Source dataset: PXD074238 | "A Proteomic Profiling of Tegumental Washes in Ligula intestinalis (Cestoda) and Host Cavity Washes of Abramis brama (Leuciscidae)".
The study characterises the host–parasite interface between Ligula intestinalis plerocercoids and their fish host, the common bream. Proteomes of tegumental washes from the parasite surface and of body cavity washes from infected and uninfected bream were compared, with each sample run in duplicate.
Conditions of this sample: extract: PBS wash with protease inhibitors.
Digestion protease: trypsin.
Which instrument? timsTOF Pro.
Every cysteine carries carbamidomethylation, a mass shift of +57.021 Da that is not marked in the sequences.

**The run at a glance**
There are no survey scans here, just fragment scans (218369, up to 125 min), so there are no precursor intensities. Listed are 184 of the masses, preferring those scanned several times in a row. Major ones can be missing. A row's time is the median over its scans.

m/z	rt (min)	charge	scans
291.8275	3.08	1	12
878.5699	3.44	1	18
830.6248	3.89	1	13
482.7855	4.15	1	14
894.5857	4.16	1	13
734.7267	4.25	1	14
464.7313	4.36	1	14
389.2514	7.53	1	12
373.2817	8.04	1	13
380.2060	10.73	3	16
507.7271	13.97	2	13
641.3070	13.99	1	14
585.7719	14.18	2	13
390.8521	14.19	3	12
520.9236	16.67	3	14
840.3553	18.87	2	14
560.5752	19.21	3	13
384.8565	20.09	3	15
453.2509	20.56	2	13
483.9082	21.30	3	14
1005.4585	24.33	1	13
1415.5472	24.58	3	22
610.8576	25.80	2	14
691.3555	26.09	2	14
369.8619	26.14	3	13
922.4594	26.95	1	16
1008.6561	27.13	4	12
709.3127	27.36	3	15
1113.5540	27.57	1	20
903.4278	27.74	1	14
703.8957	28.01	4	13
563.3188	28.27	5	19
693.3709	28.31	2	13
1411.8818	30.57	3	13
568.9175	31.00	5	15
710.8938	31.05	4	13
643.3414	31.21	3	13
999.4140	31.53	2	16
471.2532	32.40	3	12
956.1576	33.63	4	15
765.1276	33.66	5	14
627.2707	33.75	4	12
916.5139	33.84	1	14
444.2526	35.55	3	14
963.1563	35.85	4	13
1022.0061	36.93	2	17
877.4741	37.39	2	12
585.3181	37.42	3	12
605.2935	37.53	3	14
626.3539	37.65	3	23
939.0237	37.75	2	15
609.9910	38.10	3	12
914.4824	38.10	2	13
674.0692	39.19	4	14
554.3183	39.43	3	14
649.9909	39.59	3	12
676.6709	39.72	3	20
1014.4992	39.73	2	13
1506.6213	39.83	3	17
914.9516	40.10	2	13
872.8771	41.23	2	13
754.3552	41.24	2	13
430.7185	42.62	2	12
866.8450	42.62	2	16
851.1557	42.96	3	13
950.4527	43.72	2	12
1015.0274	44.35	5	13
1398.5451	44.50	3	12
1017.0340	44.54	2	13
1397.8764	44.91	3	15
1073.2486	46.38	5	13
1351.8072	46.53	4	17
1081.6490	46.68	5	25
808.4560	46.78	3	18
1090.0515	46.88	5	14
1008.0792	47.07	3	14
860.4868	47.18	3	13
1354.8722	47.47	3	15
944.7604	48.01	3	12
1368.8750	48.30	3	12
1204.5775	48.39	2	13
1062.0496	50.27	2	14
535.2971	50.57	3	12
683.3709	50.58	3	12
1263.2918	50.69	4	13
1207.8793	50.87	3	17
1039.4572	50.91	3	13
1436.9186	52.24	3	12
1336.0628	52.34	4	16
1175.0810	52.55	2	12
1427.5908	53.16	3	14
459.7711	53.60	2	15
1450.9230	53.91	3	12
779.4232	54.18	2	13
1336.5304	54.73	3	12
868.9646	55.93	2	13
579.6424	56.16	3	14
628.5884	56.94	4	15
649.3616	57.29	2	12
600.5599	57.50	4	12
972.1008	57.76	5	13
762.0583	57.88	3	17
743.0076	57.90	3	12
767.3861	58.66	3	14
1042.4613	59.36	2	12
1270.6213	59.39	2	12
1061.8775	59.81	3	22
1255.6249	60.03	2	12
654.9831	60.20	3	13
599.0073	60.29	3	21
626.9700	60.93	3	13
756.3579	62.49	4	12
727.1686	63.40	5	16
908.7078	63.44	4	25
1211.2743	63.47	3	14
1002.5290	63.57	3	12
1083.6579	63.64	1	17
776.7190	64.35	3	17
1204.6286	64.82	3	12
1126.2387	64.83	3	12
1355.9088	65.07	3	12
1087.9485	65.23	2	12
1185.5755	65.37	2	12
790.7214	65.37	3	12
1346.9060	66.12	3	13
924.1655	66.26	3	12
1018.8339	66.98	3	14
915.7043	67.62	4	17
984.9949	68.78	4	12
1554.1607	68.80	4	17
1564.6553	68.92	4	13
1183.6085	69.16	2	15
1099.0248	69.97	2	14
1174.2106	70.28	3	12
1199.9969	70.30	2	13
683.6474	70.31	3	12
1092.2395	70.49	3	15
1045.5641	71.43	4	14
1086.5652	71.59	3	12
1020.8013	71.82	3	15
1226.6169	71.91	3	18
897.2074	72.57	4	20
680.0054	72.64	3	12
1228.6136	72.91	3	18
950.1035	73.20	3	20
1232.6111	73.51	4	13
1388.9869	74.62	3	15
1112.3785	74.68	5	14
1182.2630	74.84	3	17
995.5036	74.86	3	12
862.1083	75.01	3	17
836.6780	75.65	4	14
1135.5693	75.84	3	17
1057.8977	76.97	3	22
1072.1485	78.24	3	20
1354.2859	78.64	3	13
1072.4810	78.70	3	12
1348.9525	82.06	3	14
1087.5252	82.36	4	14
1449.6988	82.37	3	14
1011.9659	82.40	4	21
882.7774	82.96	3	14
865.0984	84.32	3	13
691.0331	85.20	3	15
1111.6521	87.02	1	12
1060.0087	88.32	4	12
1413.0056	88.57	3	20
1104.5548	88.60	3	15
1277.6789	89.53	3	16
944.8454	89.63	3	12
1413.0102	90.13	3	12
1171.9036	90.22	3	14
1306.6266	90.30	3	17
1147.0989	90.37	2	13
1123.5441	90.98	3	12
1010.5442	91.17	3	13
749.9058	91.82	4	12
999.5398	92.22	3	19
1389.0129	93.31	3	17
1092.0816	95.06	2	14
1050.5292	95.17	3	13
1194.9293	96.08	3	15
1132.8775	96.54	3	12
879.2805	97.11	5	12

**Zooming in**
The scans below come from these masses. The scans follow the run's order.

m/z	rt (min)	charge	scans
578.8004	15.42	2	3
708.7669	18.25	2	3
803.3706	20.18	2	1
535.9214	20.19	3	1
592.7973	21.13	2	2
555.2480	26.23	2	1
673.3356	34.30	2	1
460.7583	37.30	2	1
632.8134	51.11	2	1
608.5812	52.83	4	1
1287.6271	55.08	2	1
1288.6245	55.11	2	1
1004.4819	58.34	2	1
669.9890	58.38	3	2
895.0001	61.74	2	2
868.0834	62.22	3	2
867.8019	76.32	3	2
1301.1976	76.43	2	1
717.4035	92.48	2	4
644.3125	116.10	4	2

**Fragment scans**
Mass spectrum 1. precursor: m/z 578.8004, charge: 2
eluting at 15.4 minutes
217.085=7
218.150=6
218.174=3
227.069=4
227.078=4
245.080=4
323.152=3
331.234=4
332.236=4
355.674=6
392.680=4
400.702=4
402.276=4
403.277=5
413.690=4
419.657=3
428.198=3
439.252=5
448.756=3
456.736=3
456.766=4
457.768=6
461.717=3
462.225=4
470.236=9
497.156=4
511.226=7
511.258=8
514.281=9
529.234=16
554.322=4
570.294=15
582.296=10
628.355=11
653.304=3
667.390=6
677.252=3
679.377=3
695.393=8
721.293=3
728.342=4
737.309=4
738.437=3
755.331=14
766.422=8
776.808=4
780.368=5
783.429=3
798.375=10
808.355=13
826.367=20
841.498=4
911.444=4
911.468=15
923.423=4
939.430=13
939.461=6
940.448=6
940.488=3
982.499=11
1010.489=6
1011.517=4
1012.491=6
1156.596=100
Assignments: 217.085: a2; 218.150: y2; 227.069: b2-H2O; 245.080: b2; 331.234: y3; 402.276: y4; 413.690: b8++; 456.766: y9++; 461.717: b9-NH3++; 470.236: b9++; 511.226: b5-H2O; 514.281: y10++; 529.234: b5; 570.294: precursor-NH3++; 628.355: y6; 737.309: b7-H2O; 755.331: b7; 798.375: a8; 808.355: b8-H2O; 826.367: b8; 841.498: y8; 939.461: b9; 982.499: a10; 1010.489: b10; 1156.596: precursor
Peptide: EDAGRPEALAK (confident)

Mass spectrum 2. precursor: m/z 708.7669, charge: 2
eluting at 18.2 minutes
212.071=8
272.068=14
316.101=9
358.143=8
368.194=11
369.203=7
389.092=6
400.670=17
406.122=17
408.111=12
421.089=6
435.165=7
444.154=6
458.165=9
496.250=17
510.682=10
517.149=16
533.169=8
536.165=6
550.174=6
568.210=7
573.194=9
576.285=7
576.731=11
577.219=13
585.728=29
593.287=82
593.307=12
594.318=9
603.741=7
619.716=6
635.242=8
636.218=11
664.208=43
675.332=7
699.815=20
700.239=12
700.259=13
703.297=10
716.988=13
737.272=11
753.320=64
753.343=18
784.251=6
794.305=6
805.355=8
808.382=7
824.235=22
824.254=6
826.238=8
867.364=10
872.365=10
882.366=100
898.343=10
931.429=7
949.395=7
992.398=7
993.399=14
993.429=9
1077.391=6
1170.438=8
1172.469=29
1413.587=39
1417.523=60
Assignments: 389.092: b3-H2O; 444.154: internal CPEG; 496.250: y4; 517.149: b4-H2O; 576.731: y9-H2O++; 577.219: y9-NH3++; 585.728: y9++; 593.287: y5; 664.208: b5; 700.259: precursor-NH3++; 753.320: y6; 824.235: b6; 882.366: y7; 992.398: y8-H2O; 993.399: y8-NH3; 1170.438: y9
Peptide: MDCQECPEGYK (confident)

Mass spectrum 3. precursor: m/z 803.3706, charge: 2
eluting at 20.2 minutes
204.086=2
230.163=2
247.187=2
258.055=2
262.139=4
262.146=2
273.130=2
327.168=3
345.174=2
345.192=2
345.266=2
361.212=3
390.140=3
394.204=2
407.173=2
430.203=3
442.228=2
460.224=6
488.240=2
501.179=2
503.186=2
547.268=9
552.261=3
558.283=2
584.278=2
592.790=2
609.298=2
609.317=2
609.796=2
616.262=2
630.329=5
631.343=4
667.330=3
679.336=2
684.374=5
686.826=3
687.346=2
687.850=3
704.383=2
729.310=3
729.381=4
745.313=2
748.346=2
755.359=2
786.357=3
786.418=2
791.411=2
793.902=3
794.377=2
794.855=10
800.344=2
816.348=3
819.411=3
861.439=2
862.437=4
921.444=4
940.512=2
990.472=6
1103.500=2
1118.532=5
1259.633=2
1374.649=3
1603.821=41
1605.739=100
Assignments: 262.139: y2; 361.212: y3; 547.268: y5; 609.298: y11++; 609.796: y11++ 13C; 745.313: b6; 794.377: precursor-H2O++; 794.855: precursor-NH3++; 816.348: b7; 861.439: y8; 990.472: y9; 1118.532: y10; 1605.739: precursor
Peptide: ICDVQEADKADVDK (confident)

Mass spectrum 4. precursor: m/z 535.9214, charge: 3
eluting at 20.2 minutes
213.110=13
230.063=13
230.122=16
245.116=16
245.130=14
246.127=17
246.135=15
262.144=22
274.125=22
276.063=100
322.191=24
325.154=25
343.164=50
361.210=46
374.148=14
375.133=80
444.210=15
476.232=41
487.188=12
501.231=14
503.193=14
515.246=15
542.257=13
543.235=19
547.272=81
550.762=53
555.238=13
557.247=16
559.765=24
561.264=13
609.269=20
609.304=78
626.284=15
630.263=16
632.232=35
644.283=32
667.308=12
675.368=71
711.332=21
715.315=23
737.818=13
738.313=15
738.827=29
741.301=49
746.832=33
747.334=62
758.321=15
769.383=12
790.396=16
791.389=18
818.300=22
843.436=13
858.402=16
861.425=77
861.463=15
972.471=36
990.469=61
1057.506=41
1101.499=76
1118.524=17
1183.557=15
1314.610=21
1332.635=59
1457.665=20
Same neutral mass as scan 3, in a different charge state and at about the same time. Shared peaks include scan 3's y2, y3, y5, y8, y9, y10 and y11++.
Assignments: 245.116: y2-NH3; 246.127: a2; 262.144: y2; 274.125: b2; 276.063: internal CD; 343.164: internal DVQ; 361.210: y3; 375.133: internal CDV; 444.210: internal EADK; 476.232: y4; 503.193: internal CDVQ; 547.272: y5; 550.762: y10-H2O++; 557.247: b10-NH3++; 559.765: y10++; 609.304: y11++; 675.368: y6; 737.818: y13-H2O++; 738.313: y13-NH3++; 746.832: y13++; 790.396: y7; 843.436: y8-H2O; 861.425: y8; 972.471: y9-H2O; 990.469: y9; 1101.499: y10-NH3; 1118.524: y10; 1314.610: y12-H2O; 1332.635: y12
Peptide: ICDVQEADKADVDK (confident)

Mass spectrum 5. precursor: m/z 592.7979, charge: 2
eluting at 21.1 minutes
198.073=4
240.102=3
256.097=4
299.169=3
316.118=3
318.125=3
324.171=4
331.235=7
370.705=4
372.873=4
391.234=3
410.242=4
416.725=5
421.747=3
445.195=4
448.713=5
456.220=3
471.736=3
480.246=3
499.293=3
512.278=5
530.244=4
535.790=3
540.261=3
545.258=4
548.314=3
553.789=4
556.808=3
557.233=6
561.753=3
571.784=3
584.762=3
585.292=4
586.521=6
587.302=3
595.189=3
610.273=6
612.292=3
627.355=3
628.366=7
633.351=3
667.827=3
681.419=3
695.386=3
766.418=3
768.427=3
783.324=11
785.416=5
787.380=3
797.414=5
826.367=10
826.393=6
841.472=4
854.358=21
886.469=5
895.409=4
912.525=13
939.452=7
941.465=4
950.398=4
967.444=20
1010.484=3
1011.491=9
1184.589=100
Against scan 1, this peptide measures about 28.00 Da heavier. The peaks in common include scan 1's y3 and y6. Moved by the same mass: that scan's b5 to 557.233, b7 to 783.324, b8 to 854.358, b9 to 967.444.
Assignments: 316.118: a3; 331.235: y3; 557.233: b5; 628.366: y6; 783.324: b7; 826.367: a8; 854.358: b8; 912.525: y9; 939.452: a9; 967.444: b9; 1184.589: precursor
Peptide: [Formyl]-EDAGRPEALAK (probable)

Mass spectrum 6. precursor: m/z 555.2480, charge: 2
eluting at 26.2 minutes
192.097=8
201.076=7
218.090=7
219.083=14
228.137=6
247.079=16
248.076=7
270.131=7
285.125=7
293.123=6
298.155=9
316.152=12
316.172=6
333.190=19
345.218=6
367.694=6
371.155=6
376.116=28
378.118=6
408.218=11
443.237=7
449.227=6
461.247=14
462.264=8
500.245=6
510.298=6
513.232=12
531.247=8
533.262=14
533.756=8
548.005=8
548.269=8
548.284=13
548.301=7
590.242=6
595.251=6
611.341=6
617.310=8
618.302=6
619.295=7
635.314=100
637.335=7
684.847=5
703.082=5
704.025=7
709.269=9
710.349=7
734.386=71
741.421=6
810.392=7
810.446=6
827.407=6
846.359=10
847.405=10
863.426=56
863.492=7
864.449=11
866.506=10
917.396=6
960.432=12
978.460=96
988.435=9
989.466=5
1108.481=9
Assignments: 219.083: a2; 247.079: b2; 316.152: internal EVS; 316.172: y2-NH3; 333.190: y2; 367.694: y6++; 376.116: b3; 443.237: y3-H2O; 461.247: y3; 531.247: y4-NH3; 548.284: y4; 617.310: y5-H2O; 635.314: y5; 734.386: y6; 863.426: y7; 960.432: y8-H2O; 978.460: y8
Peptide: MDEVSSQWK (confident)

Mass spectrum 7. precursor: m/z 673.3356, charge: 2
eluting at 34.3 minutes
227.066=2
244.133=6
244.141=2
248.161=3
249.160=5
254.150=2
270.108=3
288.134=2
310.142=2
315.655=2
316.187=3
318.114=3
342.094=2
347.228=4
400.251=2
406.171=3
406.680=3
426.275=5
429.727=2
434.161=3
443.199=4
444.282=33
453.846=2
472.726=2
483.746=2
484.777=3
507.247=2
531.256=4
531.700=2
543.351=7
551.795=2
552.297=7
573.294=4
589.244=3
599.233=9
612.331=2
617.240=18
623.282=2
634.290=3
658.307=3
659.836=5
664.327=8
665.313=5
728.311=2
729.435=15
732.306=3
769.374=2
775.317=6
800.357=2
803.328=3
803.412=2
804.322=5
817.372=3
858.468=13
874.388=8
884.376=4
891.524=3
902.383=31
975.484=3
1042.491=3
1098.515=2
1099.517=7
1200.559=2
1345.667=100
Assignments: 227.066: b2-H2O; 248.161: y2; 342.094: b3-H2O; 347.228: y3; 426.275: y4-H2O; 444.282: y4; 484.777: y8-H2O++; 543.351: y5; 589.244: a5; 599.233: b5-H2O; 617.240: b5; 664.327: precursor-H2O++; 729.435: y6; 803.328: b6; 858.468: y7; 884.376: b7-H2O; 902.383: b7; 1098.515: b9; 1345.667: precursor
Peptide: [Formyl]-SEDKEWVPVTK (probable)

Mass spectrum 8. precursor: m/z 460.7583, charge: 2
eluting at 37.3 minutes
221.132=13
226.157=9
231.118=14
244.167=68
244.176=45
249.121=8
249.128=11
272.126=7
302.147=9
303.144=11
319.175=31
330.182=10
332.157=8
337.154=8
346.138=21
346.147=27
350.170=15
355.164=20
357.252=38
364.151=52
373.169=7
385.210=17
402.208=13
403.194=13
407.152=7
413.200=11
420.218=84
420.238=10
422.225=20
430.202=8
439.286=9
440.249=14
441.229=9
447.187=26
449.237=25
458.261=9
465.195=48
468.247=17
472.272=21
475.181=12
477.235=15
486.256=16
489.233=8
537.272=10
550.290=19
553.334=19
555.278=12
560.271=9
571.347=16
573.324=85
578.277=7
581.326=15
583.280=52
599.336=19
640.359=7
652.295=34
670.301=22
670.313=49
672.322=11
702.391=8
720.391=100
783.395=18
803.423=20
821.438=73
Assignments: 226.157: y2-H2O; 244.167: y2; 330.182: b3-H2O; 346.138: internal FTD-H2O; 350.170: internal TFT; 357.252: y3; 364.151: internal FTD; 449.237: b4; 465.195: internal TFTD; 472.272: y4; 477.235: internal FTDL; 573.324: y5; 702.391: y6-H2O; 720.391: y6; 803.423: y7-H2O; 821.438: y7
Peptide: VTFTDLPK (probable)

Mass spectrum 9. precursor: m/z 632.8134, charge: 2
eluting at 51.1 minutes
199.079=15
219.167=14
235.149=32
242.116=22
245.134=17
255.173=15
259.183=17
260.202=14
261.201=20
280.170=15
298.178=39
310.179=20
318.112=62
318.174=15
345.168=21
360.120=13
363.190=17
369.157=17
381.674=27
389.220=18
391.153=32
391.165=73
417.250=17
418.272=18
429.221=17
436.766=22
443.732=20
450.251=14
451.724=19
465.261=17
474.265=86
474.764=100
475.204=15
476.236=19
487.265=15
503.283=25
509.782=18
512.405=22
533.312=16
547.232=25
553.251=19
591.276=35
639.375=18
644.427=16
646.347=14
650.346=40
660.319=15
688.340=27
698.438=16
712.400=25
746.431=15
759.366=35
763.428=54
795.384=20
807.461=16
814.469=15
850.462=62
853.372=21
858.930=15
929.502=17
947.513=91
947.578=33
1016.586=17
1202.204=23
Assignments: 260.202: y2; 298.178: internal PSL; 318.112: b3; 389.220: internal LFGA; 465.261: y9-H2O++; 474.265: y9++; 474.764: y9++ 13C; 503.283: y5; 509.782: y10++; 650.346: y6; 763.428: y7; 850.462: y8; 929.502: y9-H2O; 947.513: y9
Peptide: MN[Deamidated]APSLFGADIK (confident)

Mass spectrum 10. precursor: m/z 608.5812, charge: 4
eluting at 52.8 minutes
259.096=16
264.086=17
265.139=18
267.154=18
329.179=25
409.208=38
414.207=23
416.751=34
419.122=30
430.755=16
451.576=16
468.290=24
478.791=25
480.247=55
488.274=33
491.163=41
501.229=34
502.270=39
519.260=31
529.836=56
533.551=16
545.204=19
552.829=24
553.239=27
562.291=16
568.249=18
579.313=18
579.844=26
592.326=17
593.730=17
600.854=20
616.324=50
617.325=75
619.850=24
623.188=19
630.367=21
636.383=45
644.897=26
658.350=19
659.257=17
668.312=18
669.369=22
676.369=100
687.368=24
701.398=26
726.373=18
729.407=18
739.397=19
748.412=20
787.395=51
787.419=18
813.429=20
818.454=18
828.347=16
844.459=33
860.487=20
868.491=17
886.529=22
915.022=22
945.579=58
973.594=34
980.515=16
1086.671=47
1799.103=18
Assignments: 409.208: y3; 430.755: b7++; 480.247: y4; 562.291: y5-NH3; 579.313: y5; 600.854: b10++; 636.383: b11++; 658.350: y6-H2O; 676.369: y6; 729.407: b6-H2O; 787.395: y7-NH3; 860.487: b7; 973.594: b8; 980.515: y17-NH3++; 1086.671: b9
Peptide: RLGKYELLINAQPMQPVADFK (probable)

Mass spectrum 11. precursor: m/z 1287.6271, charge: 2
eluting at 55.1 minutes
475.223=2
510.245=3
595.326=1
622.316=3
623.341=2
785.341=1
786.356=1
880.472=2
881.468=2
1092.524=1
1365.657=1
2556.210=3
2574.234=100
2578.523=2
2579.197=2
Assignments: 475.223: y4; 510.245: b4; 623.341: b5; 880.472: b8; 881.468: b8 13C; 1092.524: y9; 2574.234: precursor
Peptide: VSWHLSGLGSETDIHGLYFEGNR (possible)

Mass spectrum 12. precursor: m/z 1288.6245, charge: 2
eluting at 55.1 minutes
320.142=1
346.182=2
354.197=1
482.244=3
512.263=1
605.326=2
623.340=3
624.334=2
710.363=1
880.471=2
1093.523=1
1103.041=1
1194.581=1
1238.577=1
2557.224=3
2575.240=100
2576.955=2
Assignments: 346.182: y3; 605.326: b5-H2O; 623.340: b5; 710.363: b6; 880.471: b8; 1194.581: y21++
Peptide: VSWHLSGLGSETDIHGLYFEGNR picked at isotope +2 (possible)

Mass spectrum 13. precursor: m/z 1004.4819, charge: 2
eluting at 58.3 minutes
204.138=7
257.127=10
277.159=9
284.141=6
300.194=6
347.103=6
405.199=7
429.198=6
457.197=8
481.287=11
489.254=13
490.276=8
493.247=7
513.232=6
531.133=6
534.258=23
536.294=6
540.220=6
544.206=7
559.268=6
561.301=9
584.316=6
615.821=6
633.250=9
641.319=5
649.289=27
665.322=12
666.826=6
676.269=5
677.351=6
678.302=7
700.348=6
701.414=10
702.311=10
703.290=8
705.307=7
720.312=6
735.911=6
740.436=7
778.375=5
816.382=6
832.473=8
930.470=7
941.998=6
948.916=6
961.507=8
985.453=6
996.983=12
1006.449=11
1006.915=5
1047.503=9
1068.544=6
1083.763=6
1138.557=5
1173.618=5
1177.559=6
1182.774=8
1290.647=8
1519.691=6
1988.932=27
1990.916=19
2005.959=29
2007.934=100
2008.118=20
Assignments: 489.254: y3; 534.258: b4; 649.289: b5; 701.414: y5; 702.311: b6-H2O; 703.290: b6-NH3; 720.312: b6; 816.382: b7-NH3; 1047.503: y8; 1519.691: b13
Peptide: QYLEDALQCGEVIWQR (probable)

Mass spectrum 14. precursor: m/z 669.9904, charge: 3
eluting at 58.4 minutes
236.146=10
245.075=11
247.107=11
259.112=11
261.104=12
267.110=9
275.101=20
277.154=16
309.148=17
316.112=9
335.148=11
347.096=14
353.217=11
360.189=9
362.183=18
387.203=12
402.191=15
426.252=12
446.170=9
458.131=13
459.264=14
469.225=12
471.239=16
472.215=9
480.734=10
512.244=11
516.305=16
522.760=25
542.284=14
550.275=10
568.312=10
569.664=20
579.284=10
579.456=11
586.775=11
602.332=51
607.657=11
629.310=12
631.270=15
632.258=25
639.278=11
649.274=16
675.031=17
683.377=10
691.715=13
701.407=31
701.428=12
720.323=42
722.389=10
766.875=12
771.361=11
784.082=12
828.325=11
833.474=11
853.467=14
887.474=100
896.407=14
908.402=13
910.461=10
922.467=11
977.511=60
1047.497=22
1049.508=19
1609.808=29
The same neutral mass as scan 13, in a different charge state and at about the same time. The peaks in common include scan 13's b5, b6, y5 and y8.
Assignments: 275.101: b2-NH3; 316.112: internal EDA; 387.203: b3-H2O; 446.170: internal CGEV; 579.284: y9-H2O++; 602.332: y4; 631.270: b5-H2O; 632.258: b5-NH3; 649.274: b5; 701.407: y5; 720.323: b6; 887.474: y7; 1047.497: y8
Peptide: QYLEDALQCGEVIWQR (probable)

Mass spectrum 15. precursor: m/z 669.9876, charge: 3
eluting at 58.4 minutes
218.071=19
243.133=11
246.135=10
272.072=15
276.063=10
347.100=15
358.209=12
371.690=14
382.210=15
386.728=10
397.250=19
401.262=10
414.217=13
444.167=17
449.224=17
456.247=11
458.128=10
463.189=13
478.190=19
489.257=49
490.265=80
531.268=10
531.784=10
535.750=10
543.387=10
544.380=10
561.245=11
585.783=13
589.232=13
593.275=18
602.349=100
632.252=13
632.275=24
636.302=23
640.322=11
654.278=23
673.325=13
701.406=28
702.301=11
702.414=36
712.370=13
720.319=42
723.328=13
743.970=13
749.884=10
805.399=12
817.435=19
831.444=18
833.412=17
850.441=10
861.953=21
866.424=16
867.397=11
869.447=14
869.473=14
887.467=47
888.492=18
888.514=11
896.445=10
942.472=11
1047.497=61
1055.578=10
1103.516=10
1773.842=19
The same neutral mass as scan 13, at another charge and at about the same time. Recurring here: scan 13's b6, y3, y5 and y8.
Assignments: 347.100: internal CGE; 489.257: y3; 602.349: y4; 632.252: b5-NH3; 636.302: y10-NH3++; 701.406: y5; 702.301: b6-H2O; 720.319: b6; 833.412: b7; 869.473: y7-H2O; 887.467: y7; 1047.497: y8
Peptide: QYLEDALQCGEVIWQR (probable)

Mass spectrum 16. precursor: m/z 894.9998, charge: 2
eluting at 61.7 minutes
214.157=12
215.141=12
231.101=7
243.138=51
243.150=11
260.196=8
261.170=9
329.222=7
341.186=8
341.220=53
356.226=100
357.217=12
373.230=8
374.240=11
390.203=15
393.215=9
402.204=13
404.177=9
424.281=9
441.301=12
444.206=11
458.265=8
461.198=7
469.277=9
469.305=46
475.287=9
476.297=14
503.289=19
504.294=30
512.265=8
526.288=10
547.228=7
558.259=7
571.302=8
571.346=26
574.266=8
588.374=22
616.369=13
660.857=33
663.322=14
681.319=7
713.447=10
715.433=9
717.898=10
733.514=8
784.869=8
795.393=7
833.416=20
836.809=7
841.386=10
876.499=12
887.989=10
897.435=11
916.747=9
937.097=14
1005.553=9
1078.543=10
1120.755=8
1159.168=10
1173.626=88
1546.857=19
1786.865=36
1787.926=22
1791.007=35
Assignments: 215.141: a2; 243.138: b2; 341.220: y3; 356.226: b3; 469.305: b4; 503.289: internal EIIF; 558.259: internal PAEYP; 616.369: b5; 660.857: y11++; 713.447: y6; 876.499: y7; 1005.553: y8; 1173.626: b10; 1546.857: y13
Peptide: IEIIFPAEYPFKPPK (probable)

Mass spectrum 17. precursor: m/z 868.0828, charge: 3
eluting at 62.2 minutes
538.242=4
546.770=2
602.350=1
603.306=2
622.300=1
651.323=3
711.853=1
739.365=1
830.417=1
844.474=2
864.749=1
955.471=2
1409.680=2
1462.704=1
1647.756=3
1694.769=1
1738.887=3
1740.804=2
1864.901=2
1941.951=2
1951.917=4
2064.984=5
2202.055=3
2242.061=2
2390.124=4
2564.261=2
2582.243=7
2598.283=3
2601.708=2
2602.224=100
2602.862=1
Assignments: 538.242: b4; 546.770: y9++; 603.306: y10++; 622.300: y5; 651.323: b5; 955.471: y8; 1647.756: b15; 1694.769: y15; 1864.901: y17; 1951.917: y18; 2064.984: y19; 2202.055: y20; 2602.224: precursor
Peptide: [Formyl]-VSWHLSGLGSETDIHGLYFEGNR (unlikely); or VS[Formyl]WHLSGLGSETDIHGLYFEGNR (unlikely)

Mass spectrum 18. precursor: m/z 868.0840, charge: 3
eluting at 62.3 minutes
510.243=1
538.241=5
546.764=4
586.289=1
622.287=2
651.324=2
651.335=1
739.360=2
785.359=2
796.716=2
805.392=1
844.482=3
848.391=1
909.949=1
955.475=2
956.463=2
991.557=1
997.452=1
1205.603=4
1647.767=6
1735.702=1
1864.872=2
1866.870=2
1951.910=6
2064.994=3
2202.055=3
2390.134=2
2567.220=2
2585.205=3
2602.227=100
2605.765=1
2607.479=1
Assignments: 510.243: a4; 538.241: b4; 546.764: y9++; 622.287: y5; 651.324: b5; 785.359: y6; 796.716: y21+++; 1205.603: y10; 1647.767: b15; 1864.872: y17; 1951.910: y18; 2064.994: y19; 2202.055: y20; 2602.227: precursor
Peptide: [Formyl]-VSWHLSGLGSETDIHGLYFEGNR (unlikely)

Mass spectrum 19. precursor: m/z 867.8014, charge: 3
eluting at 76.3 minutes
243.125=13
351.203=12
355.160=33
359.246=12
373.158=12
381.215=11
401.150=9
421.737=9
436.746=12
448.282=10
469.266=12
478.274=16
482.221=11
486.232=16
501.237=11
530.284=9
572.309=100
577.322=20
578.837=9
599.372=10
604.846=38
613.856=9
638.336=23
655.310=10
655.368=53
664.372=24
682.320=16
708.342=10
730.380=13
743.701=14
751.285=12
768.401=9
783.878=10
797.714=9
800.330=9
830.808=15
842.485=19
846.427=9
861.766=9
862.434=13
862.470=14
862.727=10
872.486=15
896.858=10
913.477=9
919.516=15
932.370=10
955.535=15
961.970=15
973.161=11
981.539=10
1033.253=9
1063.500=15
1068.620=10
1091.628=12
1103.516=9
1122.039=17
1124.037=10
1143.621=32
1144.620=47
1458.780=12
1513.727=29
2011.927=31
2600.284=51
Assignments: 448.282: y4; 572.309: y10++; 577.322: y5; 955.535: b9; 1068.620: b10; 1143.621: y10; 1458.780: b14
Peptide: LATDTQVILLSATMPQEVLEVTTK (possible)

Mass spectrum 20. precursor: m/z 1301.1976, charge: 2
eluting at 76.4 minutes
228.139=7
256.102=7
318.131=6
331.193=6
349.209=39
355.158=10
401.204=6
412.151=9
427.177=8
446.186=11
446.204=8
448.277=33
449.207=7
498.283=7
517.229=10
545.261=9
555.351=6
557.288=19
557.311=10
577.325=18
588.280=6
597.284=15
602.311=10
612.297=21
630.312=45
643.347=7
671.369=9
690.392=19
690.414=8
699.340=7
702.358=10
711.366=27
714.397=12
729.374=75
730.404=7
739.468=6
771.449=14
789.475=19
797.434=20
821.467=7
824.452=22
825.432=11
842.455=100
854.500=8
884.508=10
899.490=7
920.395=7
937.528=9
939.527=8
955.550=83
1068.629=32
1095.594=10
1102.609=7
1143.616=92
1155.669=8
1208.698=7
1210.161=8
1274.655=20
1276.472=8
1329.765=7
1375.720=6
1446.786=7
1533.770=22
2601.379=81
Assignments: 318.131: internal TDT; 331.193: y3-H2O; 349.209: y3; 401.204: b4; 448.277: y4; 577.325: y5; 612.297: b6-H2O; 630.312: b6; 690.414: y6; 711.366: b7-H2O; 729.374: b7; 771.449: y7-H2O; 789.475: y7; 824.452: b8-H2O; 825.432: b8-NH3; 842.455: b8; 937.528: b9-H2O; 955.550: b9; 1068.629: b10; 1143.616: y10; 1155.669: b11; 1208.698: b12-H2O; 1274.655: y11; 1375.720: y12; 1533.770: y14
Peptide: LATDTQVILLSATMPQEVLEVTTK (confident)

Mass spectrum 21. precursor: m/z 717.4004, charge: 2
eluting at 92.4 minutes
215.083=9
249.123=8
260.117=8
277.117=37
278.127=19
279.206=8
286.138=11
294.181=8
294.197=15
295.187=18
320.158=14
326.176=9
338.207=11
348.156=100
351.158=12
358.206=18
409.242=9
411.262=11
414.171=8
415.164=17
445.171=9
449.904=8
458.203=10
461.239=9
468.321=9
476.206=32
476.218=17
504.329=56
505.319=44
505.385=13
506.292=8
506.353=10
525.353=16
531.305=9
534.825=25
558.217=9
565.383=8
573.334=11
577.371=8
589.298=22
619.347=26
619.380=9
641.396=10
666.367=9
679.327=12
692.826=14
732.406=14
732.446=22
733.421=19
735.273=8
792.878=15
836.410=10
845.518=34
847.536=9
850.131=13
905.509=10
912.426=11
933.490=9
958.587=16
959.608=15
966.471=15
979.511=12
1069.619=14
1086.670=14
Assignments: 249.123: a2; 277.117: b2; 294.181: y2; 320.158: a3; 348.156: b3; 358.206: y6-NH3++; 458.203: b4-H2O; 468.321: internal QLIL; 476.218: b4; 534.825: y9-H2O++; 589.298: b5; 619.347: y5; 845.518: y7; 958.587: y8; 1069.619: y9-NH3; 1086.670: y9
Peptide: [Formyl]-TFAQLILDPIFK (probable)

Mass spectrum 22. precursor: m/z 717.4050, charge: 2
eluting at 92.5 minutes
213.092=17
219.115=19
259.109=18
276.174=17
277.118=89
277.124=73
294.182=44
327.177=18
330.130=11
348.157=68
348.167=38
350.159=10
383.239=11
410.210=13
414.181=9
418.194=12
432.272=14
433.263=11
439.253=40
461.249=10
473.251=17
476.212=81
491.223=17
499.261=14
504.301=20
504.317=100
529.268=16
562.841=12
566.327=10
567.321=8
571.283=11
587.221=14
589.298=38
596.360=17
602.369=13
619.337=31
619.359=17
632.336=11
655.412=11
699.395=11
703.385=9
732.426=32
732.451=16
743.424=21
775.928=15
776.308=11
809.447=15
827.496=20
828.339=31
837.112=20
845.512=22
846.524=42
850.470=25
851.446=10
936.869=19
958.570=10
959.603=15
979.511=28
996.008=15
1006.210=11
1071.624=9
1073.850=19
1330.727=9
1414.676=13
The same precursor as scan 21 and at about the same time. Shared peaks include that scan's b2, b3, b4, b5, y2, y5 and y7.
Assignments: 259.109: b2-H2O; 277.118: b2; 294.182: y2; 348.157: b3; 439.253: internal ILDP; 476.212: b4; 504.317: y4; 571.283: b5-H2O; 589.298: b5; 619.337: y5; 732.426: y6; 827.496: y7-H2O; 845.512: y7
Peptide: [Formyl]-TFAQLILDPIFK (probable)

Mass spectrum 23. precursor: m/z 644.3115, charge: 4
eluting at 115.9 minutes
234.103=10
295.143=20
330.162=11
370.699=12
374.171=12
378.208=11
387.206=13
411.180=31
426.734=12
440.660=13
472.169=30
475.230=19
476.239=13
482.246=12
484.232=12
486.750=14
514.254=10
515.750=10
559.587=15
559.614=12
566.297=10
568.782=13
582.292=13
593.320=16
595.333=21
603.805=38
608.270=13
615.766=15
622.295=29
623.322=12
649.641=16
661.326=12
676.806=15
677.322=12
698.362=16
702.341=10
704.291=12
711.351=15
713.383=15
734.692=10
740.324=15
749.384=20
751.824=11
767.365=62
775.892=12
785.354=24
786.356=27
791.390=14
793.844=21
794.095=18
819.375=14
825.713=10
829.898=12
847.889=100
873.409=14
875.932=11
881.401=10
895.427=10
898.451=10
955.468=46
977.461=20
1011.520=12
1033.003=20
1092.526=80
Assignments: 411.180: internal SWH; 475.230: y4; 559.614: b16+++; 595.333: a5; 622.295: y5; 623.322: b5; 702.341: y12-H2O++; 711.351: y12++; 734.692: y20+++; 749.384: b7-H2O; 767.365: y13-NH3++; 785.354: y6; 819.375: y14++; 825.713: y22+++; 829.898: b16-H2O++; 847.889: y15++; 881.401: y7-NH3; 895.427: y16-H2O++; 898.451: y7; 955.468: y8; 1033.003: y19++; 1092.526: y9
Peptide: VSWHLSGLGSETDIHGLYFEGNR (confident)

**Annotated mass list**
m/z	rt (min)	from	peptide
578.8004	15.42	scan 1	EDAGRPEALAK
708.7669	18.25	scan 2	MDCQECPEGYK
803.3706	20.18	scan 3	ICDVQEADKADVDK
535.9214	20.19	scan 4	ICDVQEADKADVDK
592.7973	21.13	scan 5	[Formyl]-EDAGRPEALAK
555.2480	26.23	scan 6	MDEVSSQWK
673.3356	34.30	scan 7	[Formyl]-SEDKEWVPVTK
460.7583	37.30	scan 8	VTFTDLPK
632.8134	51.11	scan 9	MN[Deamidated]APSLFGADIK
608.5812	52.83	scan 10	RLGKYELLINAQPMQPVADFK
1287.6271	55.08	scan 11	VSWHLSGLGSETDIHGLYFEGNR (uncertain)
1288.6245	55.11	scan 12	VSWHLSGLGSETDIHGLYFEGNR picked at isotope +2 (uncertain)
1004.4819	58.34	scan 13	QYLEDALQCGEVIWQR
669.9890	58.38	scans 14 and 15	QYLEDALQCGEVIWQR
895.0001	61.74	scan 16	IEIIFPAEYPFKPPK
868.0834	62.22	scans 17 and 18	[Formyl]-VSWHLSGLGSETDIHGLYFEGNR (only a guess)
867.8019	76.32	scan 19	LATDTQVILLSATMPQEVLEVTTK (uncertain)
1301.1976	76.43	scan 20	LATDTQVILLSATMPQEVLEVTTK
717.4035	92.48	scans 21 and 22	[Formyl]-TFAQLILDPIFK
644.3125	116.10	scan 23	VSWHLSGLGSETDIHGLYFEGNR